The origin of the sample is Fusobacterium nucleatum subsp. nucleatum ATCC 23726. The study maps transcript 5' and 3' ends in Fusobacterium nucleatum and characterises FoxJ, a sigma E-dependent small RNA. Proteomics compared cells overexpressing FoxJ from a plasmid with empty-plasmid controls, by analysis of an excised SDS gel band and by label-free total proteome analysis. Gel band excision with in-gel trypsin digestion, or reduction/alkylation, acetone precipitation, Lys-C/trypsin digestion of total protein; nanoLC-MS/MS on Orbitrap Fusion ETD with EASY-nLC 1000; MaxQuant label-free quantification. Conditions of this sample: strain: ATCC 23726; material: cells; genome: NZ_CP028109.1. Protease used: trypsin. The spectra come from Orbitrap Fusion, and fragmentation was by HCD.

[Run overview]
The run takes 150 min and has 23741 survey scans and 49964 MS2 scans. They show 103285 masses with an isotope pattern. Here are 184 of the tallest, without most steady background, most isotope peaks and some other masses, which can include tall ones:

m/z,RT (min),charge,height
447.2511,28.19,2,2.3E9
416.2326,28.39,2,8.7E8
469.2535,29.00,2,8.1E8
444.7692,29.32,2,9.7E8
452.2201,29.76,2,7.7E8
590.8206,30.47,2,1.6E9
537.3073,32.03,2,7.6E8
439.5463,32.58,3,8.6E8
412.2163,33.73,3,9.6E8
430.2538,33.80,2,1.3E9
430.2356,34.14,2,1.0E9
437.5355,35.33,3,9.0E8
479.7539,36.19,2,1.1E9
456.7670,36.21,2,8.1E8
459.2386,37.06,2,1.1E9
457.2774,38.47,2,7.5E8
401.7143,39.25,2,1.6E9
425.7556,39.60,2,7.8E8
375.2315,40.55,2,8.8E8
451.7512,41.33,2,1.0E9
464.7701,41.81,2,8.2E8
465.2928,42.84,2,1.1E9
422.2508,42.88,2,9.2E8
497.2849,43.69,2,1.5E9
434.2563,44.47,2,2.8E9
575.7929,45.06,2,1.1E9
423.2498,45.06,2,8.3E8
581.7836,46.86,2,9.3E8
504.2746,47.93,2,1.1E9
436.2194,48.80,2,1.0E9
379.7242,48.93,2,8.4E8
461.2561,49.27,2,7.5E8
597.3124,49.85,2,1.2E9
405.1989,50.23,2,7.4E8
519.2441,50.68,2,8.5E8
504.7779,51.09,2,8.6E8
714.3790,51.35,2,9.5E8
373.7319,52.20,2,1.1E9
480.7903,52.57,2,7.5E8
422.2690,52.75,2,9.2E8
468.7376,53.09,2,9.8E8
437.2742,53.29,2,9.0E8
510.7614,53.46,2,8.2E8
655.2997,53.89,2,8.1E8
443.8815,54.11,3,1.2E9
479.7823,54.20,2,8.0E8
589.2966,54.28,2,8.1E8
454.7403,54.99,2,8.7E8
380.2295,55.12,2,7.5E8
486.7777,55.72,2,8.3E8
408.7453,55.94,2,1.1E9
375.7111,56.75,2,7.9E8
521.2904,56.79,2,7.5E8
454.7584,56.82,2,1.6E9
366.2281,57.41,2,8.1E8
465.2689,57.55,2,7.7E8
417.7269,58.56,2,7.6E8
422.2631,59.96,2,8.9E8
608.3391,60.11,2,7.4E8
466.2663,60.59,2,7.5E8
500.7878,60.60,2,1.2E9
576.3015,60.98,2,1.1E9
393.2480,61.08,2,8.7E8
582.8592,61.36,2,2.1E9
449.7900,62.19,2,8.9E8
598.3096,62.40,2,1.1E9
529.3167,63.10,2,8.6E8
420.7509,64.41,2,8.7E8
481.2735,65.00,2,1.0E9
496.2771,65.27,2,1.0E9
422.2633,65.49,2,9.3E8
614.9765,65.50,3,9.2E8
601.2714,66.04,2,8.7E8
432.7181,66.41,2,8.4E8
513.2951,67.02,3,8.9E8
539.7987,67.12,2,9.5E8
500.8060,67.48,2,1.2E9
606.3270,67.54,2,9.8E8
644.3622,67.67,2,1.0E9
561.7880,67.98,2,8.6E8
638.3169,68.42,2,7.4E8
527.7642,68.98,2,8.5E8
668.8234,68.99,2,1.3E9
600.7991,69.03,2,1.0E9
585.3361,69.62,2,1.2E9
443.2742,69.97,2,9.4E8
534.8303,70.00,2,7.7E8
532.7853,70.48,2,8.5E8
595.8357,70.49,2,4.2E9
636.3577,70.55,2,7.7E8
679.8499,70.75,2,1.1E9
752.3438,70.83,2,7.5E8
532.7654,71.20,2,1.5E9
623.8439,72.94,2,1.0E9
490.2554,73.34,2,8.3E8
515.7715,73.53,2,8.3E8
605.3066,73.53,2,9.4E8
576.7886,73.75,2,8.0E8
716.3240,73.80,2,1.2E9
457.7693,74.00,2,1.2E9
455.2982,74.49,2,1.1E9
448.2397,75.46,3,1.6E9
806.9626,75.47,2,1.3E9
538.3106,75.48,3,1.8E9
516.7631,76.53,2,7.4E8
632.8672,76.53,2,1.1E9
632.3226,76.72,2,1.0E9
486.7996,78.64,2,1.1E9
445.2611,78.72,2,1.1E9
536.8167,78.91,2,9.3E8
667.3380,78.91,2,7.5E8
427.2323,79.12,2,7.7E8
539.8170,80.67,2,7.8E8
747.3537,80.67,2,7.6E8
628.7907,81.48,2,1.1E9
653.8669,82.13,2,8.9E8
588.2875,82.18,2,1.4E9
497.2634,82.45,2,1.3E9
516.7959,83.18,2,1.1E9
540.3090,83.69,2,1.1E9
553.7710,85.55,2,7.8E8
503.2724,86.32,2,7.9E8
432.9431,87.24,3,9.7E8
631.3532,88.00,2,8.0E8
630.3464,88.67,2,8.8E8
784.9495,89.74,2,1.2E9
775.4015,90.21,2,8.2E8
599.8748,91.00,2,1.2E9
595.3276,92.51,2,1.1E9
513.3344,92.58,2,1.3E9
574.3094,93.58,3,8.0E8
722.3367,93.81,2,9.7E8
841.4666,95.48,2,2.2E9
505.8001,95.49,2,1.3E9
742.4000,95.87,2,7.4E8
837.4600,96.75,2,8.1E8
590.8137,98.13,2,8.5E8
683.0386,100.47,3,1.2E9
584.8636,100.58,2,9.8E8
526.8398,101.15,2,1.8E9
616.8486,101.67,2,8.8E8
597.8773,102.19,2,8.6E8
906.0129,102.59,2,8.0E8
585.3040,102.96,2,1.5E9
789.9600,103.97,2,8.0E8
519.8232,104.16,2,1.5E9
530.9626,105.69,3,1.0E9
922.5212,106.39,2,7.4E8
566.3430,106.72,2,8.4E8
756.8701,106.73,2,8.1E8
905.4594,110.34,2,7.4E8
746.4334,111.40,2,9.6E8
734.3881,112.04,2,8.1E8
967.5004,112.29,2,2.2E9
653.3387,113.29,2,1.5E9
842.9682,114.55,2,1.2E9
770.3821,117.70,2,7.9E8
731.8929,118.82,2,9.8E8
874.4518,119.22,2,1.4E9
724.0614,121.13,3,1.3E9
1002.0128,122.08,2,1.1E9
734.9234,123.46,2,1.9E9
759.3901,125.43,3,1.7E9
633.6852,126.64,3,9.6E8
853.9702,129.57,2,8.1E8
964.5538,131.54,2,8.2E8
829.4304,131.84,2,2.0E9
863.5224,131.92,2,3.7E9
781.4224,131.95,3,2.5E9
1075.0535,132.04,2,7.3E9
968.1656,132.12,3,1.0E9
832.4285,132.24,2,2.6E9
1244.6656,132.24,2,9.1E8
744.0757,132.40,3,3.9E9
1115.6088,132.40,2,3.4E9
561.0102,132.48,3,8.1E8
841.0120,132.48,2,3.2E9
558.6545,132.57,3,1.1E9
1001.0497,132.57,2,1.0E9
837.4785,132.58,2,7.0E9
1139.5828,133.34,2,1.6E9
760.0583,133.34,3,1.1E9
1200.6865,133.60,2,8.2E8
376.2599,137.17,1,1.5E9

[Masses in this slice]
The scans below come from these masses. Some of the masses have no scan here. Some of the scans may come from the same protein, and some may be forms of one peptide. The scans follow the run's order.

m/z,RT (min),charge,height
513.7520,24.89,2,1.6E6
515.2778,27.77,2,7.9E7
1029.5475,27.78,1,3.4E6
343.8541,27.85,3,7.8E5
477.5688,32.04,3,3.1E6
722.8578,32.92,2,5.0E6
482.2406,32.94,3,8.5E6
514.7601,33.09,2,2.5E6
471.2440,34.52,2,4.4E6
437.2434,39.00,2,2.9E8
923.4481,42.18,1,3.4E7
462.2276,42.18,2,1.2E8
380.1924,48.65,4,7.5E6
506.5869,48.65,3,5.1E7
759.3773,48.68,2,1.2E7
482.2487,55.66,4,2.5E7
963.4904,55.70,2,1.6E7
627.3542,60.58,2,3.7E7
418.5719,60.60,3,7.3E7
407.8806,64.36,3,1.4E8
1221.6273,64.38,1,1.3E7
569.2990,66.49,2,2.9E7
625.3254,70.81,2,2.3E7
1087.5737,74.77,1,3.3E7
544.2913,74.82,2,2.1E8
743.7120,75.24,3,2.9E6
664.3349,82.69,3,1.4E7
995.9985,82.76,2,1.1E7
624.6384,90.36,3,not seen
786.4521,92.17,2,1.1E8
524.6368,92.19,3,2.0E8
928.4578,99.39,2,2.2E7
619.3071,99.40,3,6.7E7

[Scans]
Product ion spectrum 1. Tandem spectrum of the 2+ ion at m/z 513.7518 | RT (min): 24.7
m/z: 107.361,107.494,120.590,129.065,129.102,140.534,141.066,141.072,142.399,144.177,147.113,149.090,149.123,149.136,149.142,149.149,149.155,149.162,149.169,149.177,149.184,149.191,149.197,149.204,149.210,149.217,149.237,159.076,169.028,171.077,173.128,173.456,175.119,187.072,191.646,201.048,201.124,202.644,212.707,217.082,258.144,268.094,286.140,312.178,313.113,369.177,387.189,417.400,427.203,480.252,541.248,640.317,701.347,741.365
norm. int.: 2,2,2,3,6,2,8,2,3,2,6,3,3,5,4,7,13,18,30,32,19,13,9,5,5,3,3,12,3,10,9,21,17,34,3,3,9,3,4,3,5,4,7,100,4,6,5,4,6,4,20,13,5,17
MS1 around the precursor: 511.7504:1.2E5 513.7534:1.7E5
Best candidate: GEVTVNN[+0.9840]HR, probability 99%
From: Outer membrane autotransporter barrel domain protein (HMPREF0397_1639, D5REK4)
Ions assigned: 175.119 y1, 312.178 y2, 427.203 y3, 541.248 y4, 640.317 y5, 741.365 y6, 187.072 b2, 286.140 b3, 387.189 b4, 369.177 b4-H2O, 159.076 a2, 258.144 a3, 173.128 internal VT-CO, 201.124 internal VT

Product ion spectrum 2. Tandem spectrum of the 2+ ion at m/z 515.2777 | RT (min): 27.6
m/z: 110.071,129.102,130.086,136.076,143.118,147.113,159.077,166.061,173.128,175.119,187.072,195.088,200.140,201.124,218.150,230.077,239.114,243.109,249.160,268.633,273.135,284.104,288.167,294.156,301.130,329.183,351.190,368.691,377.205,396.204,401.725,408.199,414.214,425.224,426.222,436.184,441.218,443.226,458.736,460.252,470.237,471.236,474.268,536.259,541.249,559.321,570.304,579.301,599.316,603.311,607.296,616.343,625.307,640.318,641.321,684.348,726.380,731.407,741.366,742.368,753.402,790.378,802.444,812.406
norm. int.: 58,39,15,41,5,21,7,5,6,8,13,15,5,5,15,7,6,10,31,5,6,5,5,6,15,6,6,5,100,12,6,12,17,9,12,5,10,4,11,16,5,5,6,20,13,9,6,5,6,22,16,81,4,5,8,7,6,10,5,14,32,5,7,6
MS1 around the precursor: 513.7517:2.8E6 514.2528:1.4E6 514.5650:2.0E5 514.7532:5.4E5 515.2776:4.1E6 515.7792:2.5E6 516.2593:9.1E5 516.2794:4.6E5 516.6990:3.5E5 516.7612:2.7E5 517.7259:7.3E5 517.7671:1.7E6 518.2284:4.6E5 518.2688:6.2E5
Best candidate: LYHGVNQAK, probability 99%
From: Outer membrane autotransporter barrel domain protein (HMPREF0397_1639, D5REK4)
Ions assigned: 147.113 y1, 218.150 y2, 460.252 y4, 559.321 y5, 616.343 y6, 753.402 y7, 377.205 y7^2, 458.736 y8^2, 414.214 b3, 471.236 b4, 570.304 b5, 684.348 b6, 812.406 b7, 129.102 y1-H2O, 130.086 y1-NH3, 200.140 y2-H2O, 201.124 y2-NH3, 329.183 y3-NH3, 443.226 y4-NH3, 599.316 y6-NH3, 368.691 y7-NH3^2, 396.204 b3-H2O, 249.160 a2, 195.088 internal HG, 243.109 internal NQ, 273.135 internal YH-CO, 294.156 internal HGV, 301.130 internal YH, 408.199 internal HGVN, 110.071 Imm-H, 136.076 Imm-Y

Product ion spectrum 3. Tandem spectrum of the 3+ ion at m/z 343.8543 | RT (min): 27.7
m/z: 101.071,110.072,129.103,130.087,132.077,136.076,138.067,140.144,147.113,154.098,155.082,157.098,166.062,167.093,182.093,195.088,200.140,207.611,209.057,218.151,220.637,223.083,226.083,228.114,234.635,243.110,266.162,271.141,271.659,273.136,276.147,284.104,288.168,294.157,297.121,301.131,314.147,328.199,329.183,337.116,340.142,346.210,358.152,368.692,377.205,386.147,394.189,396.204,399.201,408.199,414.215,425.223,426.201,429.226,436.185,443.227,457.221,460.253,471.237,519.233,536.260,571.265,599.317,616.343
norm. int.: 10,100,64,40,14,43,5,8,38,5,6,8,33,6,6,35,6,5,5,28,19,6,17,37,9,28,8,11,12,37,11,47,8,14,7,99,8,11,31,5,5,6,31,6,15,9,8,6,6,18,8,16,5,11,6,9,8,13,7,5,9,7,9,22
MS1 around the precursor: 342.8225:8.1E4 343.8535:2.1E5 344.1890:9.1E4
The same neutral mass as scan 2, in a different charge state and at about the same time. The peaks in common include scan 2's b3, b4, y1, y2, y4, y6 and y7^2.
Best candidate: LYHGVNQAK, probability 99%
From: Outer membrane autotransporter barrel domain protein (HMPREF0397_1639, D5REK4)
Ions assigned: 147.113 y1, 218.151 y2, 346.210 y3, 460.253 y4, 616.343 y6, 377.205 y7^2, 414.215 b3, 207.611 b3^2, 471.237 b4, 129.103 y1-H2O, 130.087 y1-NH3, 200.140 y2-H2O, 328.199 y3-H2O, 329.183 y3-NH3, 443.227 y4-NH3, 599.317 y6-NH3, 368.692 y7-NH3^2, 396.204 b3-H2O, 271.141 internal GVN, 294.157 internal HGV, 314.147 internal NQA, 358.152 internal YHG, 399.201 internal GVNQ, 408.199 internal HGVN, 457.221 internal YHGV, 101.071 Imm-Q, 110.072 Imm-H, 136.076 Imm-Y

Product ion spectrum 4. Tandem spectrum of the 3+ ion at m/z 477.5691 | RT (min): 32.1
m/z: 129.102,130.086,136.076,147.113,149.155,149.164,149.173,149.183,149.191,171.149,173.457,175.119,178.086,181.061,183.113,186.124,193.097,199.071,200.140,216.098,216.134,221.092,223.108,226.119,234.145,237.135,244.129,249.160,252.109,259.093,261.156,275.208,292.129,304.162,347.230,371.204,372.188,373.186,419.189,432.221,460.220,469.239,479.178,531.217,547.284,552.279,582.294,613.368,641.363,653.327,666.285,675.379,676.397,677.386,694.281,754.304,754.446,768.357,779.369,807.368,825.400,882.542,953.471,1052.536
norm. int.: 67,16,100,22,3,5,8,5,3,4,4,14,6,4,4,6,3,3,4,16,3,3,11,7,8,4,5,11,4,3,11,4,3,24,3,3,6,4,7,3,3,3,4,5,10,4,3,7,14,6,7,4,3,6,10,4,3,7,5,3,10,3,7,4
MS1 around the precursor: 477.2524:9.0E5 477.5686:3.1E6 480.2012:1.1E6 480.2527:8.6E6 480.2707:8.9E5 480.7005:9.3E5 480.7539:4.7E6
Best candidate: YSQVGKDTYQNK, probability 99%
From: Outer membrane autotransporter barrel domain protein (HMPREF0397_1639, D5REK4)
Ions assigned: 147.113 y1, 261.156 y2, 552.279 y4, 653.327 y5, 768.357 y6, 953.471 y8, 1052.536 y9, 129.102 y1-H2O, 130.086 y1-NH3, 244.129 y2-NH3, 371.204 y3-H2O, 372.188 y3-NH3, 582.294 y10-NH3^2, 460.220 b4-H2O, 223.108 a2, 136.076 Imm-Y

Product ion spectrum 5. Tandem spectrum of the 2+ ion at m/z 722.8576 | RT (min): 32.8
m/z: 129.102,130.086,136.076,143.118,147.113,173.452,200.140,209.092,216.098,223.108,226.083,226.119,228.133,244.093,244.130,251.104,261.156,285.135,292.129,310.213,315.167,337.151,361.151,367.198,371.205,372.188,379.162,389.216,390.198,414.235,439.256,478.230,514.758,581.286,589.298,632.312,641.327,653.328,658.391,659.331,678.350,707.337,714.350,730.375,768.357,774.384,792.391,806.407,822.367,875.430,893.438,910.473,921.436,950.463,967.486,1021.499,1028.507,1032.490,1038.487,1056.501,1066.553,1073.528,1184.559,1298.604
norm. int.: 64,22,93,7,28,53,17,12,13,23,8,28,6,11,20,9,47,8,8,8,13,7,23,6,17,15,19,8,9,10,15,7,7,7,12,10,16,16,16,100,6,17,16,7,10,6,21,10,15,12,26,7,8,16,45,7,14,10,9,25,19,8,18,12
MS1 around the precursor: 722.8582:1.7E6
Relative to scan 4, this peptide measures about 14.02 Da heavier. Recurring here: that scan's y1, y2, y5 and y6. Shifted by that mass: scan 4's y8 to 967.486, y9 to 1066.553.
Best candidate: YSQVGK[+14.0157]DTYQNK, probability 90%
From: Outer membrane autotransporter barrel domain protein (HMPREF0397_1639, D5REK4)
Ions assigned: 147.113 y1, 261.156 y2, 389.216 y3, 653.328 y5, 768.357 y6, 910.473 y7, 967.486 y8, 1066.553 y9, 641.327 y11^2, 251.104 b2, 379.162 b3, 478.230 b4, 792.391 b7, 893.438 b8, 1056.501 b9, 1184.559 b10, 1298.604 b11, 129.102 y1-H2O, 130.086 y1-NH3, 244.130 y2-NH3, 371.205 y3-H2O, 372.188 y3-NH3, 950.463 y8-NH3, 589.298 y10-NH3^2, 361.151 b3-H2O, 774.384 b7-H2O, 875.430 b8-H2O, 1038.487 b9-H2O, 223.108 a2, 1028.507 a9, 714.350 parent-NH3^2, 200.140 internal GK[+14.0157], 216.098 internal SQ, 228.133 internal QV, 292.129 internal YQ, 315.167 internal SQV, 414.235 internal VGK[+14.0157]D, 136.076 Imm-Y

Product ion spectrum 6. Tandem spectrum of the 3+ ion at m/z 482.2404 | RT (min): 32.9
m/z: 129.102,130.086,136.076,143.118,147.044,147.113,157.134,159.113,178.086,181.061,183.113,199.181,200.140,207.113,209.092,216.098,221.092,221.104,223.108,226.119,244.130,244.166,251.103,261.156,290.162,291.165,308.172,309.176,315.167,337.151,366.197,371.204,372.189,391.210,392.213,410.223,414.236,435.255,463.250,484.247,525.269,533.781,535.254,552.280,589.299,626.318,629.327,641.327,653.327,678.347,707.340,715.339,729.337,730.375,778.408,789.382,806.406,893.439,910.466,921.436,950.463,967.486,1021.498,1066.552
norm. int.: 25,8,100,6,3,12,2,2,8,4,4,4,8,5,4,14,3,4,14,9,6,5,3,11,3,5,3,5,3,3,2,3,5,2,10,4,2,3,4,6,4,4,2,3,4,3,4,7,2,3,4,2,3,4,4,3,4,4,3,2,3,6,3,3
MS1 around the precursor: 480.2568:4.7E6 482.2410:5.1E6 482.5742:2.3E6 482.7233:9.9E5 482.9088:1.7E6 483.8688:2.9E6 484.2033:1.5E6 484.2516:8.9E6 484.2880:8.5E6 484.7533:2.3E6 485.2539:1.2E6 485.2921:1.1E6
Same neutral mass as scan 5, at another charge and at about the same time. Recurring here: that scan's b8, y1, y2, y5, y7, y8, y9 and y11^2.
Best candidate: YSQVGK[+14.0157]DTYQNK, probability 75%; alternatively YSQVGKD[+14.0157]TYQNK, probability 10%
Positional isomers that this scan does not fully resolve.
From: Outer membrane autotransporter barrel domain protein (HMPREF0397_1639, D5REK4)
Ions assigned (first sequence): 147.113 y1, 261.156 y2, 552.280 y4, 653.327 y5, 910.466 y7, 967.486 y8, 484.247 y8^2, 1066.552 y9, 533.781 y9^2, 641.327 y11^2, 251.103 b2, 535.254 b5, 893.439 b8, 129.102 y1-H2O, 130.086 y1-NH3, 244.130 y2-NH3, 371.204 y3-H2O, 372.189 y3-NH3, 950.463 y8-NH3, 525.269 y9-NH3^2, 589.299 y10-NH3^2, 223.108 a2, 200.140 internal GK[+14.0157], 216.098 internal SQ, 315.167 internal SQV, 414.236 internal VGK[+14.0157]D, 136.076 Imm-Y

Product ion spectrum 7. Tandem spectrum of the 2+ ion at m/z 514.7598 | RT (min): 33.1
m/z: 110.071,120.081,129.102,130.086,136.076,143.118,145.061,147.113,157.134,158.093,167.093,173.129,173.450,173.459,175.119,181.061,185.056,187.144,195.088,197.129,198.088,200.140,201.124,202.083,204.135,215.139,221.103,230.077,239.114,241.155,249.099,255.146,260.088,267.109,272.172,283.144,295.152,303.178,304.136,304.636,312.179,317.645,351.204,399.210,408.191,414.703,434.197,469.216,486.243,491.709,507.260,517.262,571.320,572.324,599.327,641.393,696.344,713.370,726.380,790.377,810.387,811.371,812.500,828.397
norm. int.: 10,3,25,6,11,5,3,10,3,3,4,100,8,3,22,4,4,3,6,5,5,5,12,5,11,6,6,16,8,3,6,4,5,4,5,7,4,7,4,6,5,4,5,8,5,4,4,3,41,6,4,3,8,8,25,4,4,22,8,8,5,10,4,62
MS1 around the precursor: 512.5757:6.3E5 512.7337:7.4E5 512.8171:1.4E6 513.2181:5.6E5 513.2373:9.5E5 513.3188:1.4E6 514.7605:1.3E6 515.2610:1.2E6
Best candidate: SLDNISSHR, probability 99%
From: Outer membrane autotransporter barrel domain protein (HMPREF0397_1639, D5REK4)
Ions assigned: 175.119 y1, 312.179 y2, 399.210 y3, 486.243 y4, 599.327 y5, 713.370 y6, 828.397 y7, 414.703 y7^2, 201.124 b2, 158.093 y1-NH3, 295.152 y2-NH3, 469.216 y4-NH3, 696.344 y6-NH3, 810.387 y7-H2O, 811.371 y7-NH3, 173.129 a2, 202.083 internal DN-CO, 230.077 internal DN, 110.071 Imm-H

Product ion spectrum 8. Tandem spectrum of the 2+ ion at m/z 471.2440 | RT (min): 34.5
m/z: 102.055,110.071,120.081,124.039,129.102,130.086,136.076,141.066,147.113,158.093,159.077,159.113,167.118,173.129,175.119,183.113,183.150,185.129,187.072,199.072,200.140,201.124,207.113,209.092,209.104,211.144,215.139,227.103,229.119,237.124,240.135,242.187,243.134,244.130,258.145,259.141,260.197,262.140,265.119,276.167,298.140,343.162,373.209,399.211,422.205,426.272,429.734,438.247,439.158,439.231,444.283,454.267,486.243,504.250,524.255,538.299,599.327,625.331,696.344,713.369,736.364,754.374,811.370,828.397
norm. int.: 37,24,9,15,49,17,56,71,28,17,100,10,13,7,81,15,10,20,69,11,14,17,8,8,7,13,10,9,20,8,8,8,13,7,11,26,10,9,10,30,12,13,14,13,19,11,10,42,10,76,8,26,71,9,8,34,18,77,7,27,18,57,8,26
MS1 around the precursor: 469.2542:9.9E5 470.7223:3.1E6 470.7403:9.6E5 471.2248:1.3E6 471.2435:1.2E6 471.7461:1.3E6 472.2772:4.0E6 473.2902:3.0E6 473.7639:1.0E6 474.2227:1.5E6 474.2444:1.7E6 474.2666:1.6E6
Compared with scan 7, the neutral mass is about 87.03 Da lighter. Shared peaks include scan 7's y1, y3, y4, y5, y6 and y7.
Best candidate: LDNISSHR, probability 99%
From: Outer membrane autotransporter barrel domain protein (HMPREF0397_1639, D5REK4)
Ions assigned: 175.119 y1, 399.211 y3, 486.243 y4, 599.327 y5, 713.369 y6, 828.397 y7, 229.119 b2, 343.162 b3, 158.093 y1-NH3, 696.344 y6-NH3, 811.370 y7-NH3, 201.124 a2, 110.071 Imm-H

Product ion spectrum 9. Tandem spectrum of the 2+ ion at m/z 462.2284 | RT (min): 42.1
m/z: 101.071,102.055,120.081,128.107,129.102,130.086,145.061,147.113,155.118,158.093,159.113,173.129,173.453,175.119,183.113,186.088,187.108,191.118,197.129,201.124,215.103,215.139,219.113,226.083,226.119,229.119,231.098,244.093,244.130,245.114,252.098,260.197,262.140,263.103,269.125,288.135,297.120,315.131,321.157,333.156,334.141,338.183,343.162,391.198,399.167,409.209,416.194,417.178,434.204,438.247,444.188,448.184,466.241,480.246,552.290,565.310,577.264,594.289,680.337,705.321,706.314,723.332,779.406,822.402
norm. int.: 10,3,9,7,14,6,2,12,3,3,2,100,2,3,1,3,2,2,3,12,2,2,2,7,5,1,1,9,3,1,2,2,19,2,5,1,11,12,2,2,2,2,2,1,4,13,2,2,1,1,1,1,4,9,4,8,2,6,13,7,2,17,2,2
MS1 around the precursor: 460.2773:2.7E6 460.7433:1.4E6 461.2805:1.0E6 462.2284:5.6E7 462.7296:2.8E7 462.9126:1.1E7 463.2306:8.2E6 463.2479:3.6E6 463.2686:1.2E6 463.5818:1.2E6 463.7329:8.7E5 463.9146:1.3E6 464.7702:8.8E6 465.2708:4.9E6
Best candidate: TVENAFDK, probability 99%
From: Outer membrane autotransporter barrel domain protein (HMPREF0397_1639, D5REK4)
Ions assigned: 147.113 y1, 262.140 y2, 409.209 y3, 480.246 y4, 594.289 y5, 723.332 y6, 822.402 y7, 201.124 b2, 129.102 y1-H2O, 130.086 y1-NH3, 244.130 y2-H2O, 245.114 y2-NH3, 391.198 y3-H2O, 577.264 y5-NH3, 705.321 y6-H2O, 183.113 b2-H2O, 173.129 a2, 158.093 internal NA-CO, 186.088 internal NA, 191.118 internal AF-CO, 219.113 internal AF, 226.083 internal EN-H2O, 229.119 internal VE, 244.093 internal EN, 263.103 internal FD, 297.120 internal ENA-H2O, 315.131 internal ENA, 333.156 internal NAF, 334.141 internal AFD, 343.162 internal VEN, 448.184 internal NAFD, 102.055 Imm-E, 120.081 Imm-F

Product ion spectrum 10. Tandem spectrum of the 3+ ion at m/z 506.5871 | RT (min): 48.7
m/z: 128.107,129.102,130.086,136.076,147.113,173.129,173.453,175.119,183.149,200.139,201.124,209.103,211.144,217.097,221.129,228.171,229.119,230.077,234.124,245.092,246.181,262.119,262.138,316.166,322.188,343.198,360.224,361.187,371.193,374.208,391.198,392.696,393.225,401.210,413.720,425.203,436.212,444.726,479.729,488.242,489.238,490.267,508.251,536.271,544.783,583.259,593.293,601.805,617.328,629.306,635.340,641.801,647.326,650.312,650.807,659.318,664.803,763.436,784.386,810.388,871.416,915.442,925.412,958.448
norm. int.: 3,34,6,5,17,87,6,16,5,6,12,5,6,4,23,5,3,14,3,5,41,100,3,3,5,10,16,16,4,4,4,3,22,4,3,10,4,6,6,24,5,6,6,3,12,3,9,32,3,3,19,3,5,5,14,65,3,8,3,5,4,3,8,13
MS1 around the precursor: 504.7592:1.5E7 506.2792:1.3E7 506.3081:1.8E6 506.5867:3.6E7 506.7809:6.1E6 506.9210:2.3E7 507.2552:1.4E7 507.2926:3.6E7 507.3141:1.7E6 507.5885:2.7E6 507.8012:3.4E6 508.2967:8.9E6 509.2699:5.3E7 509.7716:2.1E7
Compared with scan 7, the neutral mass is about 489.23 Da heavier. Recurring here: scan 7's b2 and y1. Shifted by that mass, divided by the ion's charge: scan 7's y7^2 to 659.318 (y11^2 here).
Best candidate: SLDNISSHRDFAR, probability 99%
From: Outer membrane autotransporter barrel domain protein (HMPREF0397_1639, D5REK4)
Ions assigned: 175.119 y1, 393.225 y3, 508.251 y4, 401.210 y6^2, 444.726 y7^2, 488.242 y8^2, 544.783 y9^2, 601.805 y10^2, 659.318 y11^2, 201.124 b2, 647.326 y5-NH3, 784.386 y6-NH3, 392.696 y6-NH3^2, 871.416 y7-NH3, 436.212 y7-NH3^2, 958.448 y8-NH3, 479.729 y8-NH3^2, 536.271 y9-NH3^2, 593.293 y10-NH3^2, 650.312 y11-H2O^2, 650.807 y11-NH3^2, 173.129 a2, 229.119 internal LD, 230.077 internal DN

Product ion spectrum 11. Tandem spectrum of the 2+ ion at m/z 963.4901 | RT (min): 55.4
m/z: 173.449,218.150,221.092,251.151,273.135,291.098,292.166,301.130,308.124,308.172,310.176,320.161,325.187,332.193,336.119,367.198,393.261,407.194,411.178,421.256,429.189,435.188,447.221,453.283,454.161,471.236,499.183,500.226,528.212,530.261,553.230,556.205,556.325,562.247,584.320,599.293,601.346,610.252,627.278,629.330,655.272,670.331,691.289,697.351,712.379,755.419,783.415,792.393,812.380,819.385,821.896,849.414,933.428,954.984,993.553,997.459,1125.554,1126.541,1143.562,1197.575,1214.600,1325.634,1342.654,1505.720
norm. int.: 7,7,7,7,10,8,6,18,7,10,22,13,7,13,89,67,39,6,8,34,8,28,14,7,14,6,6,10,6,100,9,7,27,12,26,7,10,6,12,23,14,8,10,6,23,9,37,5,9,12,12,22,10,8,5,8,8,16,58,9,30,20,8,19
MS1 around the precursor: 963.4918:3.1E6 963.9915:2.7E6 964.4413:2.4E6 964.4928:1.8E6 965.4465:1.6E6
Best candidate: LGLHYQAPLNKEDDNAK, probability 99%
From: Outer membrane autotransporter barrel domain protein (HMPREF0397_1639, D5REK4)
Ions assigned: 218.150 y2, 332.193 y3, 447.221 y4, 562.247 y5, 691.289 y6, 819.385 y7, 933.428 y8, 1143.562 y10, 1214.600 y11, 1342.654 y12, 1505.720 y13, 821.896 y14^2, 421.256 b4, 584.320 b5, 712.379 b6, 783.415 b7, 993.553 b9, 1125.554 y10-H2O, 1126.541 y10-NH3, 1197.575 y11-NH3, 599.293 y11-NH3^2, 1325.634 y12-NH3, 393.261 a4, 556.325 a5, 755.419 a7, 954.984 parent-NH3^2, 308.172 internal GLH, 325.187 internal PLN, 429.189 internal HYQ, 453.283 internal PLNK, 471.236 internal GLHY, 500.226 internal HYQA, 697.351 internal PLNKED

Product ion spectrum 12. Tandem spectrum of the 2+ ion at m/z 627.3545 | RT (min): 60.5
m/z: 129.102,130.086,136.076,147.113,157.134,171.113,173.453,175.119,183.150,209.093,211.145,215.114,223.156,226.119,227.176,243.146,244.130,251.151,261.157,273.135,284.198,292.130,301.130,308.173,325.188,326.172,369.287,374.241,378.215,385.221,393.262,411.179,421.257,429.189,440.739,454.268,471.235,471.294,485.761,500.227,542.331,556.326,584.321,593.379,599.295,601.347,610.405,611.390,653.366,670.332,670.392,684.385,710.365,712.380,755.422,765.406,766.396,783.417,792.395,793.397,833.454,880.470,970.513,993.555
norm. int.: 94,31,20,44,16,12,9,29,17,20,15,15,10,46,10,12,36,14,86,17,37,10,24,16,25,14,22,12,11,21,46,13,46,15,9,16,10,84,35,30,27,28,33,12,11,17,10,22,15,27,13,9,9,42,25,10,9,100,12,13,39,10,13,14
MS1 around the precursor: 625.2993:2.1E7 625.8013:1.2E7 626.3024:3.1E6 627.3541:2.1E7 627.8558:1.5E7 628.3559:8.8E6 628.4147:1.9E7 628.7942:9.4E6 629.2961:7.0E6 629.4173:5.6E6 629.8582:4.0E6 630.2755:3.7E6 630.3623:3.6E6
Against scan 11, the neutral mass is about 672.27 Da lighter. Shared peaks include scan 11's b4, b5, b6, b7 and b9. Moved by the same mass: that scan's y7 to 147.113 (y1 here), y8 to 261.157 (y2 here), y10 to 471.294 (y4 here), y11 to 542.331 (y5 here), y12 to 670.392 (y6 here).
Best candidate: LGLHYQAPLNK, probability 99%
From: Outer membrane autotransporter barrel domain protein (HMPREF0397_1639, D5REK4)
Ions assigned: 147.113 y1, 261.157 y2, 374.241 y3, 471.294 y4, 542.331 y5, 670.392 y6, 833.454 y7, 970.513 y8, 485.761 y8^2, 171.113 b2, 284.198 b3, 421.257 b4, 584.321 b5, 712.380 b6, 783.417 b7, 880.470 b8, 440.739 b8^2, 993.555 b9, 129.102 y1-H2O, 130.086 y1-NH3, 243.146 y2-H2O, 244.130 y2-NH3, 454.268 y4-NH3, 653.366 y6-NH3, 765.406 b7-H2O, 766.396 b7-NH3, 393.262 a4, 556.326 a5, 684.385 a6, 755.422 a7, 183.150 internal PL-CO, 211.145 internal PL, 223.156 internal LH-CO, 251.151 internal LH, 273.135 internal HY-CO, 292.130 internal YQ, 301.130 internal HY, 308.173 internal GLH, 325.188 internal PLN, 429.189 internal HYQ, 471.235 internal GLHY, 500.227 internal HYQA, 136.076 Imm-Y

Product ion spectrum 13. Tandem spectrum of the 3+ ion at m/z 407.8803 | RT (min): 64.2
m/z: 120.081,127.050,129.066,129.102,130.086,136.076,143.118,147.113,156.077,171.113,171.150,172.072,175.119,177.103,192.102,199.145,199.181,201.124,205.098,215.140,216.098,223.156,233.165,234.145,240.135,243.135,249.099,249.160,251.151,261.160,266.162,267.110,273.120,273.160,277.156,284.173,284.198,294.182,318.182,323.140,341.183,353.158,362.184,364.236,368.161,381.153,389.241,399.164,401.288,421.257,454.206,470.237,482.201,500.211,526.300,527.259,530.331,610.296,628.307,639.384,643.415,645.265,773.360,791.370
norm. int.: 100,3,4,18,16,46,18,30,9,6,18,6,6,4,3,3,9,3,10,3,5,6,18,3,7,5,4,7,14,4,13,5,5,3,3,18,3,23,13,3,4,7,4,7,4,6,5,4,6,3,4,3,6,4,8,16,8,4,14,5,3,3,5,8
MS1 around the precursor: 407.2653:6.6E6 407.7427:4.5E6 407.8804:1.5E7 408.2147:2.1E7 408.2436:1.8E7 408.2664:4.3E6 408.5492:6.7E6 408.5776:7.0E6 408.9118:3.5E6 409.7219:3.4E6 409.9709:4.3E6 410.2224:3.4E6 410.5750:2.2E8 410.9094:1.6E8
Best candidate: FGIIYTGGEHK, probability 99%
From: Outer membrane autotransporter barrel domain protein (HMPREF0397_1639, D5REK4)
Ions assigned: 147.113 y1, 284.173 y2, 470.237 y4, 527.259 y5, 628.307 y6, 791.370 y7, 205.098 b2, 318.182 b3, 129.102 y1-H2O, 130.086 y1-NH3, 266.162 y2-H2O, 610.296 y6-H2O, 773.360 y7-H2O, 177.103 a2, 143.118 internal GI-CO, 171.113 internal GI, 216.098 internal TGG, 249.099 internal EH-H2O, 249.160 internal IY-CO, 267.110 internal EH, 277.156 internal IY, 284.198 internal GII, 381.153 internal GGEH, 120.081 Imm-F, 136.076 Imm-Y

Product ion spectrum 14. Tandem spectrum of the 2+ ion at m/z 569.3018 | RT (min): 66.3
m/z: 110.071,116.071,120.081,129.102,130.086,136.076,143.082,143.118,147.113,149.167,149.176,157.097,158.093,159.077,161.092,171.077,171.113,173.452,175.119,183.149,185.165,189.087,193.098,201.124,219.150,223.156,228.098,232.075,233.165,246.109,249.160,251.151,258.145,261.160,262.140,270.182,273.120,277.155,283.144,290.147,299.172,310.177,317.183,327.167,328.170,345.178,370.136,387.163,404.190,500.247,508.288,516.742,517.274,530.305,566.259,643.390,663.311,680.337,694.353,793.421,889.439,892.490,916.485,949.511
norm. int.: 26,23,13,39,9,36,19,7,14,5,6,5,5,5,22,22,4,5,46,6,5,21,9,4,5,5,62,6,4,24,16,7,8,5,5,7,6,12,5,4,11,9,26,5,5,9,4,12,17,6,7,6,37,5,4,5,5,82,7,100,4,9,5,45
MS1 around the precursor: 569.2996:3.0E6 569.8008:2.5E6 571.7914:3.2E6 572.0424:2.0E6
Best candidate: STGVLYLNDR, probability 99%
From: Outer membrane autotransporter barrel domain protein (HMPREF0397_1639, D5REK4)
Ions assigned: 175.119 y1, 290.147 y2, 404.190 y3, 517.274 y4, 680.337 y5, 793.421 y6, 892.490 y7, 949.511 y8, 189.087 b2, 246.109 b3, 345.178 b4, 158.093 y1-NH3, 273.120 y2-NH3, 387.163 y3-NH3, 500.247 y4-NH3, 663.311 y5-NH3, 171.077 b2-H2O, 228.098 b3-H2O, 327.167 b4-H2O, 161.092 a2, 317.183 a4, 129.102 internal GV-CO, 157.097 internal GV, 159.077 internal TG, 249.160 internal LY-CO, 258.145 internal TGV, 270.182 internal GVL, 277.155 internal LY, 136.076 Imm-Y

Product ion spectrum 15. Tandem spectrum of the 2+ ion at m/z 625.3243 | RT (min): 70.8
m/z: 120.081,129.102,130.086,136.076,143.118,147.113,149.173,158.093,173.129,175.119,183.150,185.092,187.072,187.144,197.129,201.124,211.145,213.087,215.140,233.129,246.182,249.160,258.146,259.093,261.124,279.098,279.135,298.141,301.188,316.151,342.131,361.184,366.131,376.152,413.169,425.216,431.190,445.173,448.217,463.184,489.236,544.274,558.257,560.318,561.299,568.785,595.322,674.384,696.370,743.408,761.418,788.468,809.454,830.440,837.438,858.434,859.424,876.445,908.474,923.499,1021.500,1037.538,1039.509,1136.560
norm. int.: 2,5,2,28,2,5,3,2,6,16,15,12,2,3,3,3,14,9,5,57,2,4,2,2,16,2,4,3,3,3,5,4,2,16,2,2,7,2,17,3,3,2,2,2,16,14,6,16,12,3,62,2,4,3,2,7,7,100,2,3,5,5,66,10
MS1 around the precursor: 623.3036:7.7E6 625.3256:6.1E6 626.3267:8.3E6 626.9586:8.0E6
Best candidate: IPYN[+0.9840]SLISGER, probability 99%
From: Outer membrane autotransporter barrel domain protein (HMPREF0397_1639, D5REK4)
Ions assigned: 175.119 y1, 361.184 y3, 448.217 y4, 561.299 y5, 674.384 y6, 761.418 y7, 876.445 y8, 1039.509 y9, 1136.560 y10, 568.785 y10^2, 211.145 b2, 489.236 b4, 158.093 y1-NH3, 431.190 y4-NH3, 544.274 y5-NH3, 743.408 y7-H2O, 858.434 y8-H2O, 859.424 y8-NH3, 1021.500 y9-H2O, 558.257 b5-H2O, 183.150 a2, 173.129 internal SL-CO, 187.072 internal GE, 201.124 internal SL, 233.129 internal PY-CO, 258.146 internal ISG, 261.124 internal PY, 279.098 internal YN[+0.9840], 298.141 internal N[+0.9840]SL-H2O, 316.151 internal N[+0.9840]SL, 366.131 internal YN[+0.9840]S, 376.152 internal PYN[+0.9840], 463.184 internal PYN[+0.9840]S, 136.076 Imm-Y

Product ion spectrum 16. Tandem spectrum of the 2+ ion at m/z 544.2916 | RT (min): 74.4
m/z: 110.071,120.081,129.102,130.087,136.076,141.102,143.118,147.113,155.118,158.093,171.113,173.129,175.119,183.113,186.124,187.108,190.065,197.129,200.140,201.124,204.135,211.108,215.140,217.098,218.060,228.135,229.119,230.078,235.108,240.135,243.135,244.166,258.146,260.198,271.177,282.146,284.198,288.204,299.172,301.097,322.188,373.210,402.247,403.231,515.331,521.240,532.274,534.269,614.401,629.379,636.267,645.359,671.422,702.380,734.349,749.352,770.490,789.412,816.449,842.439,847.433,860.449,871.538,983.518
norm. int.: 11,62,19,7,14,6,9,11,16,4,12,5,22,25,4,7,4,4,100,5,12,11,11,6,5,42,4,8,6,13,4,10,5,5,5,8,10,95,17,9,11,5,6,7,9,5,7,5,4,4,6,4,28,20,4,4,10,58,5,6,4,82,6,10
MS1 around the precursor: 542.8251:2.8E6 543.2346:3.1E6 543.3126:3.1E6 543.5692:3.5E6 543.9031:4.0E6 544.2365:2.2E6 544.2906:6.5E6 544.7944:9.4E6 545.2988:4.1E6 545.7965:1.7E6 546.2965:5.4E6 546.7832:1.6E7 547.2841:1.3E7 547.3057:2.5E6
Best candidate: NLASGLEDIR, probability 99%
From: Outer membrane autotransporter barrel domain protein (HMPREF0397_1639, D5REK4)
Ions assigned: 175.119 y1, 288.204 y2, 403.231 y3, 532.274 y4, 645.359 y5, 702.380 y6, 789.412 y7, 860.449 y8, 228.135 b2, 299.172 b3, 158.093 y1-NH3, 842.439 y8-H2O, 211.108 b2-NH3, 282.146 b3-NH3, 200.140 a2, 271.177 a3, 143.118 internal GL-CO, 171.113 internal GL, 201.124 internal DI-CO, 215.140 internal LE-CO, 229.119 internal DI, 240.135 internal SGL-H2O, 243.135 internal LE, 258.146 internal SGL

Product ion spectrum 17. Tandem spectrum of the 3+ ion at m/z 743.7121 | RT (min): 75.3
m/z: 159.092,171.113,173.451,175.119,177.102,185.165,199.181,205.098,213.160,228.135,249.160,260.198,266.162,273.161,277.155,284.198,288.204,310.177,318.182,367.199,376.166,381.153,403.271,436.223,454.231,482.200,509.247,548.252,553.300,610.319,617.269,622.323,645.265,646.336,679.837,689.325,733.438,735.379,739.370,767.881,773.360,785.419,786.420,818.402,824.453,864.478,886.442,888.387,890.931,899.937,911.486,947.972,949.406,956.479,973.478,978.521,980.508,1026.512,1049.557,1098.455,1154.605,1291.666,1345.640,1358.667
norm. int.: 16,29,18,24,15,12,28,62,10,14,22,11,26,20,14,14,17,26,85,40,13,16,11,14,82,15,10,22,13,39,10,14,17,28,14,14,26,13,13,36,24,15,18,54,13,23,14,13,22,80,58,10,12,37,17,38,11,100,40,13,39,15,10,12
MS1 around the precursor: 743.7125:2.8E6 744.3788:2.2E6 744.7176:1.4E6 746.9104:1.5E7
Relative to scan 13, the neutral mass is about 1007.50 Da heavier. Shared peaks include that scan's b2 and b3. Shifted by that mass: that scan's y1 to 1154.605 (y11 here), y2 to 1291.666 (y12 here).
Best candidate: FGIIYTGGEHKDSTLGVSGYK, probability 99%
From: Outer membrane autotransporter barrel domain protein (HMPREF0397_1639, D5REK4)
Ions assigned: 310.177 y2, 367.199 y3, 454.231 y4, 553.300 y5, 277.155 y5^2, 610.319 y6, 824.453 y8, 911.486 y9, 1026.512 y10, 1154.605 y11, 1291.666 y12, 646.336 y12^2, 739.370 y14^2, 767.881 y15^2, 818.402 y16^2, 899.937 y17^2, 956.479 y18^2, 205.098 b2, 318.182 b3, 436.223 y4-H2O, 890.931 y17-H2O^2, 947.972 y18-NH3^2, 177.102 a2, 171.113 internal GI, 266.162 internal HK, 284.198 internal GII, 381.153 internal GGEH

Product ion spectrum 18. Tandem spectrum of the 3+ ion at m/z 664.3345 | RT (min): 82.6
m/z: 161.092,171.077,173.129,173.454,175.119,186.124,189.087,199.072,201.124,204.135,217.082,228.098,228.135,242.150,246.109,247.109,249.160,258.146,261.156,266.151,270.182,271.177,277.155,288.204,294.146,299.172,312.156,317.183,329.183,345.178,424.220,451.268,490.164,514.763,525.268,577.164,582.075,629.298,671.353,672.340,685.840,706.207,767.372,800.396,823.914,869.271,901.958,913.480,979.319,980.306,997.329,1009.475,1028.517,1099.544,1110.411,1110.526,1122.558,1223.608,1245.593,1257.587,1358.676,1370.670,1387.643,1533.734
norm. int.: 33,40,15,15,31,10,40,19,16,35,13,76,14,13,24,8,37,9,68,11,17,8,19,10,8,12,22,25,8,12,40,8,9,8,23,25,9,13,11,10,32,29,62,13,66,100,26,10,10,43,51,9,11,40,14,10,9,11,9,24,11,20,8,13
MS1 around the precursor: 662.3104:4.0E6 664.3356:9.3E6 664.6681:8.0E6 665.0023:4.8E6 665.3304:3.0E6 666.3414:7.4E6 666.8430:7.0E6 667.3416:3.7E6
Relative to scan 14, this peptide measures about 853.39 Da heavier. Shared peaks include that scan's b2, b3 and b4. Moved by the same mass: that scan's y1 to 1028.517 (y9 here), y3 to 1257.587 (y11 here), y4 to 1370.670 (y12 here), y5 to 1533.734 (y13 here).
Best candidate: STGVLYLNDREAFTYGGK, probability 99%
From: Outer membrane autotransporter barrel domain protein (HMPREF0397_1639, D5REK4)
Ions assigned: 204.135 y2, 261.156 y3, 424.220 y4, 525.268 y5, 672.340 y6, 1028.517 y9, 514.763 y9^2, 1257.587 y11, 629.298 y11^2, 1370.670 y12, 685.840 y12^2, 1533.734 y13, 767.372 y13^2, 823.914 y14^2, 901.958 y16^2, 189.087 b2, 246.109 b3, 345.178 b4, 186.124 y2-H2O, 171.077 b2-H2O, 228.098 b3-H2O, 161.092 a2, 317.183 a4, 228.135 internal LN, 249.160 internal LY-CO, 258.146 internal TGV, 270.182 internal GVL, 277.155 internal LY

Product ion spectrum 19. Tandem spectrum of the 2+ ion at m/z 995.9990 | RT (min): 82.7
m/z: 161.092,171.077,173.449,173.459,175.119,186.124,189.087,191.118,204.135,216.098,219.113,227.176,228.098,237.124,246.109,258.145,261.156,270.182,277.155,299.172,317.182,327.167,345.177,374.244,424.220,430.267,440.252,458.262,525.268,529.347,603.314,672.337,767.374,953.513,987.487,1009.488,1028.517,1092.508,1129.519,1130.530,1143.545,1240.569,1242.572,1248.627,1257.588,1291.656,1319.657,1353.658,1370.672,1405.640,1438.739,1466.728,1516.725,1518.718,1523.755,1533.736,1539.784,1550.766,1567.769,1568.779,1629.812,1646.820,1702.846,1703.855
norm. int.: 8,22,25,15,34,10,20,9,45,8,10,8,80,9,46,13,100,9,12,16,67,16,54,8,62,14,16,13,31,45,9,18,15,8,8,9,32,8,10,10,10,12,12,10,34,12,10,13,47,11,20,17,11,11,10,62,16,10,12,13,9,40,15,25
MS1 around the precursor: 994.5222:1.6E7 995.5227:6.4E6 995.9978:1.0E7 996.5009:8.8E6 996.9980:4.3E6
The same neutral mass as scan 18, at another charge and at about the same time. The peaks in common include scan 18's y4, y5, y6, y9, y11, y12, y13 and y13^2.
Best candidate: STGVLYLNDREAFTYGGK, probability 99%
From: Outer membrane autotransporter barrel domain protein (HMPREF0397_1639, D5REK4)
Ions assigned: 204.135 y2, 261.156 y3, 424.220 y4, 525.268 y5, 672.337 y6, 1028.517 y9, 1143.545 y10, 1257.588 y11, 1370.672 y12, 1533.736 y13, 767.374 y13^2, 1646.820 y14, 189.087 b2, 246.109 b3, 345.177 b4, 458.262 b5, 1248.627 b11, 1319.657 b12, 1466.728 b13, 1567.769 b14, 186.124 y2-H2O, 1240.569 y11-NH3, 171.077 b2-H2O, 228.098 b3-H2O, 327.167 b4-H2O, 440.252 b5-H2O, 603.314 b6-H2O, 161.092 a2, 317.182 a4, 430.267 a5, 1438.739 a13, 1539.784 a14, 987.487 parent-NH3^2, 191.118 internal AF-CO, 219.113 internal AF, 258.145 internal TGV, 270.182 internal GVL, 277.155 internal LY, 1568.779 b14 13C

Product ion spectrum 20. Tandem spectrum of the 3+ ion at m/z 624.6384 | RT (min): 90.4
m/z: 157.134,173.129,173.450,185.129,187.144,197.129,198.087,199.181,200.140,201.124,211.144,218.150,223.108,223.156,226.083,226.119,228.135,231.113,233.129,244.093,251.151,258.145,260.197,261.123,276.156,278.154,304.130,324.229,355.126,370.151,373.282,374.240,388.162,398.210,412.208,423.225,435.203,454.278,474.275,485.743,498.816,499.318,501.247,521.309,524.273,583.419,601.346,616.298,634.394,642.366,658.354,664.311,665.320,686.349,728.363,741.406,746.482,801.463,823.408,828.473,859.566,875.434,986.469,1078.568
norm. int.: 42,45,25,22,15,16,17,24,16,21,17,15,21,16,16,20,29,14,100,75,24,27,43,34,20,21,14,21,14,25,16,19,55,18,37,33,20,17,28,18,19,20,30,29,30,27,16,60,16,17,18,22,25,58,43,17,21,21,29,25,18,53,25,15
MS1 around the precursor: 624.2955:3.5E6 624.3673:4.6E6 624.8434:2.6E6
Best candidate: PYTGIDM[+15.9949]SYGHIFNIK, probability 80%; alternatively another sequence or form, probability 20%
From: Outer membrane autotransporter barrel domain protein (HMPREF0397_1639, D5REK4), if the peptide is right
Ions assigned: 260.197 y2, 374.240 y3, 521.309 y4, 634.394 y5, 828.473 y7, 1078.568 y9, 261.123 b2, 233.129 a2

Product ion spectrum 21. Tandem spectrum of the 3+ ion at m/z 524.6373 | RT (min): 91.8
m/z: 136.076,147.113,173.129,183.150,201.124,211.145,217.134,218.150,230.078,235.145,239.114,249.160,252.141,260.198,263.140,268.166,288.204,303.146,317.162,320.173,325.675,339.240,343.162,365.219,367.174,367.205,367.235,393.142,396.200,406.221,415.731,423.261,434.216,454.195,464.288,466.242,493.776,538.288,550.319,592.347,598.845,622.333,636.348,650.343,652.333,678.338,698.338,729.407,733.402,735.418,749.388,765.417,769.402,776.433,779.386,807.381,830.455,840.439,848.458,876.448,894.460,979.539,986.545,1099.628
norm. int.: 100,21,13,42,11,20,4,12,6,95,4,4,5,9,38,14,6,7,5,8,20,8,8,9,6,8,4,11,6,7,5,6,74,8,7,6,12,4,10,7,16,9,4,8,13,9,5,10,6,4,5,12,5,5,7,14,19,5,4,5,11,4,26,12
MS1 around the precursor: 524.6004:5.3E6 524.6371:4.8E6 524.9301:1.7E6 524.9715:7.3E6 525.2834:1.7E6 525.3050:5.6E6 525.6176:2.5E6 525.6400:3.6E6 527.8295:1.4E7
Best candidate: YVLPLGVTHQVFAK, probability 99%
From: Outer membrane autotransporter barrel domain protein (HMPREF0397_1639, D5REK4)
Ions assigned: 147.113 y1, 218.150 y2, 365.219 y3, 464.288 y4, 592.347 y5, 729.407 y6, 830.455 y7, 415.731 y7^2, 986.545 y9, 493.776 y9^2, 1099.628 y10, 550.319 y10^2, 598.845 y11^2, 263.140 b2, 201.124 y2-NH3, 235.145 a2, 183.150 internal LP-CO, 211.145 internal LP, 239.114 internal TH, 268.166 internal PLG, 367.174 internal THQ, 367.235 internal PLGV, 466.242 internal VTHQ, 136.076 Imm-Y
Probably mixed in: YRNPFELNDYIK, charge 3, m/z 524.60; its peaks: 260.198 y2, 320.173 b2, 423.261 y3, 434.216 b3, 538.288 y4, 652.333 y5, 678.338 b5, 765.417 y6, 807.381 b6, 894.460 y7

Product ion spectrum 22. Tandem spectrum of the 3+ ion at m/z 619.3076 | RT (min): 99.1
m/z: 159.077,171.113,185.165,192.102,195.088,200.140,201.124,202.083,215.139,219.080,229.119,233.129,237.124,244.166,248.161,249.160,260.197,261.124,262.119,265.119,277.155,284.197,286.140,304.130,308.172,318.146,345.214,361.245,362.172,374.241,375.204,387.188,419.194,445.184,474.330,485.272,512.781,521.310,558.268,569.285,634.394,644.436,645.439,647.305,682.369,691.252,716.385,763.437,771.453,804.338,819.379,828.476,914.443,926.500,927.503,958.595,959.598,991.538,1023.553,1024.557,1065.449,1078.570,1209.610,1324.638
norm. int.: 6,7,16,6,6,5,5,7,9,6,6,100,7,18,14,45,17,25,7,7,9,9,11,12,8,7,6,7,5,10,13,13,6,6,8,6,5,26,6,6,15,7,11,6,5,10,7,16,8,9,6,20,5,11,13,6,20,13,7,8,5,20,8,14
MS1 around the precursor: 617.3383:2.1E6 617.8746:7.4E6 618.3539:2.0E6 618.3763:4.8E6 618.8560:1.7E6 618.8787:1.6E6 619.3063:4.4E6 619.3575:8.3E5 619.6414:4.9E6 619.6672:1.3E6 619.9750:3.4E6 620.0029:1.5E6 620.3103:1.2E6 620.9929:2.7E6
Best candidate: PYTGIDMSYGHIFNIK, probability 99%
From: Outer membrane autotransporter barrel domain protein (HMPREF0397_1639, D5REK4)
Ions assigned: 260.197 y2, 374.241 y3, 521.310 y4, 634.394 y5, 771.453 y6, 828.476 y7, 991.538 y8, 1078.570 y9, 1209.610 y10, 1324.638 y11, 261.124 b2, 362.172 b3, 419.194 b4, 647.305 b6, 233.129 a2, 286.140 internal GID, 308.172 internal GHI, 375.204 internal IFN, 387.188 internal TGID, 445.184 internal SYGH

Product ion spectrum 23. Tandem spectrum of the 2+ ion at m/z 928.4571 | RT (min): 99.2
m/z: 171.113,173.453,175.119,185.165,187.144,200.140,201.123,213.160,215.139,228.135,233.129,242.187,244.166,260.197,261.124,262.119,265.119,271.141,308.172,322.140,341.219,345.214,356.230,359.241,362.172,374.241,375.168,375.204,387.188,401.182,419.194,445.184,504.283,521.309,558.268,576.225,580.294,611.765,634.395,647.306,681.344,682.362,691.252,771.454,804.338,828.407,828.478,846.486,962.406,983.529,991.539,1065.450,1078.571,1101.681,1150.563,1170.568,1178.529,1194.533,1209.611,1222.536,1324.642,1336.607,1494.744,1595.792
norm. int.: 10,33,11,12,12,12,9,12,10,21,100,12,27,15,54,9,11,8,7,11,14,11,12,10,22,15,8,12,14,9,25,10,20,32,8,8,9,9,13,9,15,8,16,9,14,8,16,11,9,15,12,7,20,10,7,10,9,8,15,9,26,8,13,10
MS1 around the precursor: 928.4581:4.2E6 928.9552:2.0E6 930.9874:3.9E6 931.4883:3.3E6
Same neutral mass as scan 22, in a different charge state and at about the same time. Recurring here: that scan's y4, y5, y6, y7, y8, y9, y10 and y11.
Best candidate: PYTGIDMSYGHIFNIK, probability 99%
From: Outer membrane autotransporter barrel domain protein (HMPREF0397_1639, D5REK4)
Ions assigned: 260.197 y2, 374.241 y3, 521.309 y4, 634.395 y5, 771.454 y6, 828.478 y7, 991.539 y8, 1078.571 y9, 1209.611 y10, 1324.642 y11, 1494.744 y13, 1595.792 y14, 261.124 b2, 362.172 b3, 419.194 b4, 647.306 b6, 611.765 b11^2, 242.187 y2-H2O, 356.230 y3-H2O, 504.283 y4-NH3, 401.182 b4-H2O, 233.129 a2, 171.113 internal GI, 200.140 internal NI-CO, 228.135 internal NI, 262.119 internal FN, 265.119 internal YT, 308.172 internal GHI, 322.140 internal YTG, 375.204 internal IFN, 387.188 internal TGID, 445.184 internal SYGH

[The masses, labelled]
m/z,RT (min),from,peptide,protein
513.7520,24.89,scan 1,GEVTVNN[+0.9840]HR,Outer membrane autotransporter barrel domain protein (D5REK4)
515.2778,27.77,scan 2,LYHGVNQAK,Outer membrane autotransporter barrel domain protein (D5REK4)
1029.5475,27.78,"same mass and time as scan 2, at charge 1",LYHGVNQAK,Outer membrane autotransporter barrel domain protein (D5REK4)
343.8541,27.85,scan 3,LYHGVNQAK,Outer membrane autotransporter barrel domain protein (D5REK4)
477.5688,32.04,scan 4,YSQVGKDTYQNK,Outer membrane autotransporter barrel domain protein (D5REK4)
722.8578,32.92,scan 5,YSQVGK[+14.0157]DTYQNK,Outer membrane autotransporter barrel domain protein (D5REK4)
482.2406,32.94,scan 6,YSQVGK[+14.0157]DTYQNK (site uncertain),Outer membrane autotransporter barrel domain protein (D5REK4)
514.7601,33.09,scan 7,SLDNISSHR,Outer membrane autotransporter barrel domain protein (D5REK4)
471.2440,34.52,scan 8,LDNISSHR,Outer membrane autotransporter barrel domain protein (D5REK4)
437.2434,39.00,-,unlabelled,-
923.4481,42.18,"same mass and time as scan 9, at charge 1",TVENAFDK,Outer membrane autotransporter barrel domain protein (D5REK4)
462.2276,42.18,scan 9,TVENAFDK,Outer membrane autotransporter barrel domain protein (D5REK4)
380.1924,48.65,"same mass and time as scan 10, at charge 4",SLDNISSHRDFAR,Outer membrane autotransporter barrel domain protein (D5REK4)
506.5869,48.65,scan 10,SLDNISSHRDFAR,Outer membrane autotransporter barrel domain protein (D5REK4)
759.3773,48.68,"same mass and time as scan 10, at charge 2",SLDNISSHRDFAR,Outer membrane autotransporter barrel domain protein (D5REK4)
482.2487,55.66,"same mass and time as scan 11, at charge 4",LGLHYQAPLNKEDDNAK,Outer membrane autotransporter barrel domain protein (D5REK4)
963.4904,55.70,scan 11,LGLHYQAPLNKEDDNAK,Outer membrane autotransporter barrel domain protein (D5REK4)
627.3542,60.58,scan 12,LGLHYQAPLNK,Outer membrane autotransporter barrel domain protein (D5REK4)
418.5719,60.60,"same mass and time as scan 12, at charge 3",LGLHYQAPLNK,Outer membrane autotransporter barrel domain protein (D5REK4)
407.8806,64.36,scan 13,FGIIYTGGEHK,Outer membrane autotransporter barrel domain protein (D5REK4)
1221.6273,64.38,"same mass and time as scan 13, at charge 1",FGIIYTGGEHK,Outer membrane autotransporter barrel domain protein (D5REK4)
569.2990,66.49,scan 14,STGVLYLNDR,Outer membrane autotransporter barrel domain protein (D5REK4)
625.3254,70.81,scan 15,IPYN[+0.9840]SLISGER,Outer membrane autotransporter barrel domain protein (D5REK4)
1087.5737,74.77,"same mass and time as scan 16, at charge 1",NLASGLEDIR,Outer membrane autotransporter barrel domain protein (D5REK4)
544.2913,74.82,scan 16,NLASGLEDIR,Outer membrane autotransporter barrel domain protein (D5REK4)
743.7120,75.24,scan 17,FGIIYTGGEHKDSTLGVSGYK,Outer membrane autotransporter barrel domain protein (D5REK4)
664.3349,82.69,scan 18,STGVLYLNDREAFTYGGK,Outer membrane autotransporter barrel domain protein (D5REK4)
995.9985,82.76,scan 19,STGVLYLNDREAFTYGGK,Outer membrane autotransporter barrel domain protein (D5REK4)
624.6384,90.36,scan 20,PYTGIDM[+15.9949]SYGHIFNIK (uncertain),"Outer membrane autotransporter barrel domain protein (D5REK4), if the peptide is right"
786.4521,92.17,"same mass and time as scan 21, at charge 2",YVLPLGVTHQVFAK,Outer membrane autotransporter barrel domain protein (D5REK4)
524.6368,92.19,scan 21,YVLPLGVTHQVFAK,Outer membrane autotransporter barrel domain protein (D5REK4)
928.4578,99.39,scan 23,PYTGIDMSYGHIFNIK,Outer membrane autotransporter barrel domain protein (D5REK4)
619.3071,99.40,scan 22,PYTGIDMSYGHIFNIK,Outer membrane autotransporter barrel domain protein (D5REK4)

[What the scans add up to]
- Scans 1, 2, 3, 4, 5, 6, 7, 8, 9, 10, 11, 12, 13, 14, 15, 16, 17, 18, 19, 21, 22 and 23: 17 peptides of Outer membrane autotransporter barrel domain protein (HMPREF0397_1639, D5REK4). These scans cover residues 3087-3097, 3100-3109, 3123-3135, 3154-3161, 3179-3199, 3202-3219, 3250-3266, 3273-3281, 3285-3296, 3324-3339, 3367-3380 and 3392-3400 of its 3461 residues. Scan 20 may belong here too.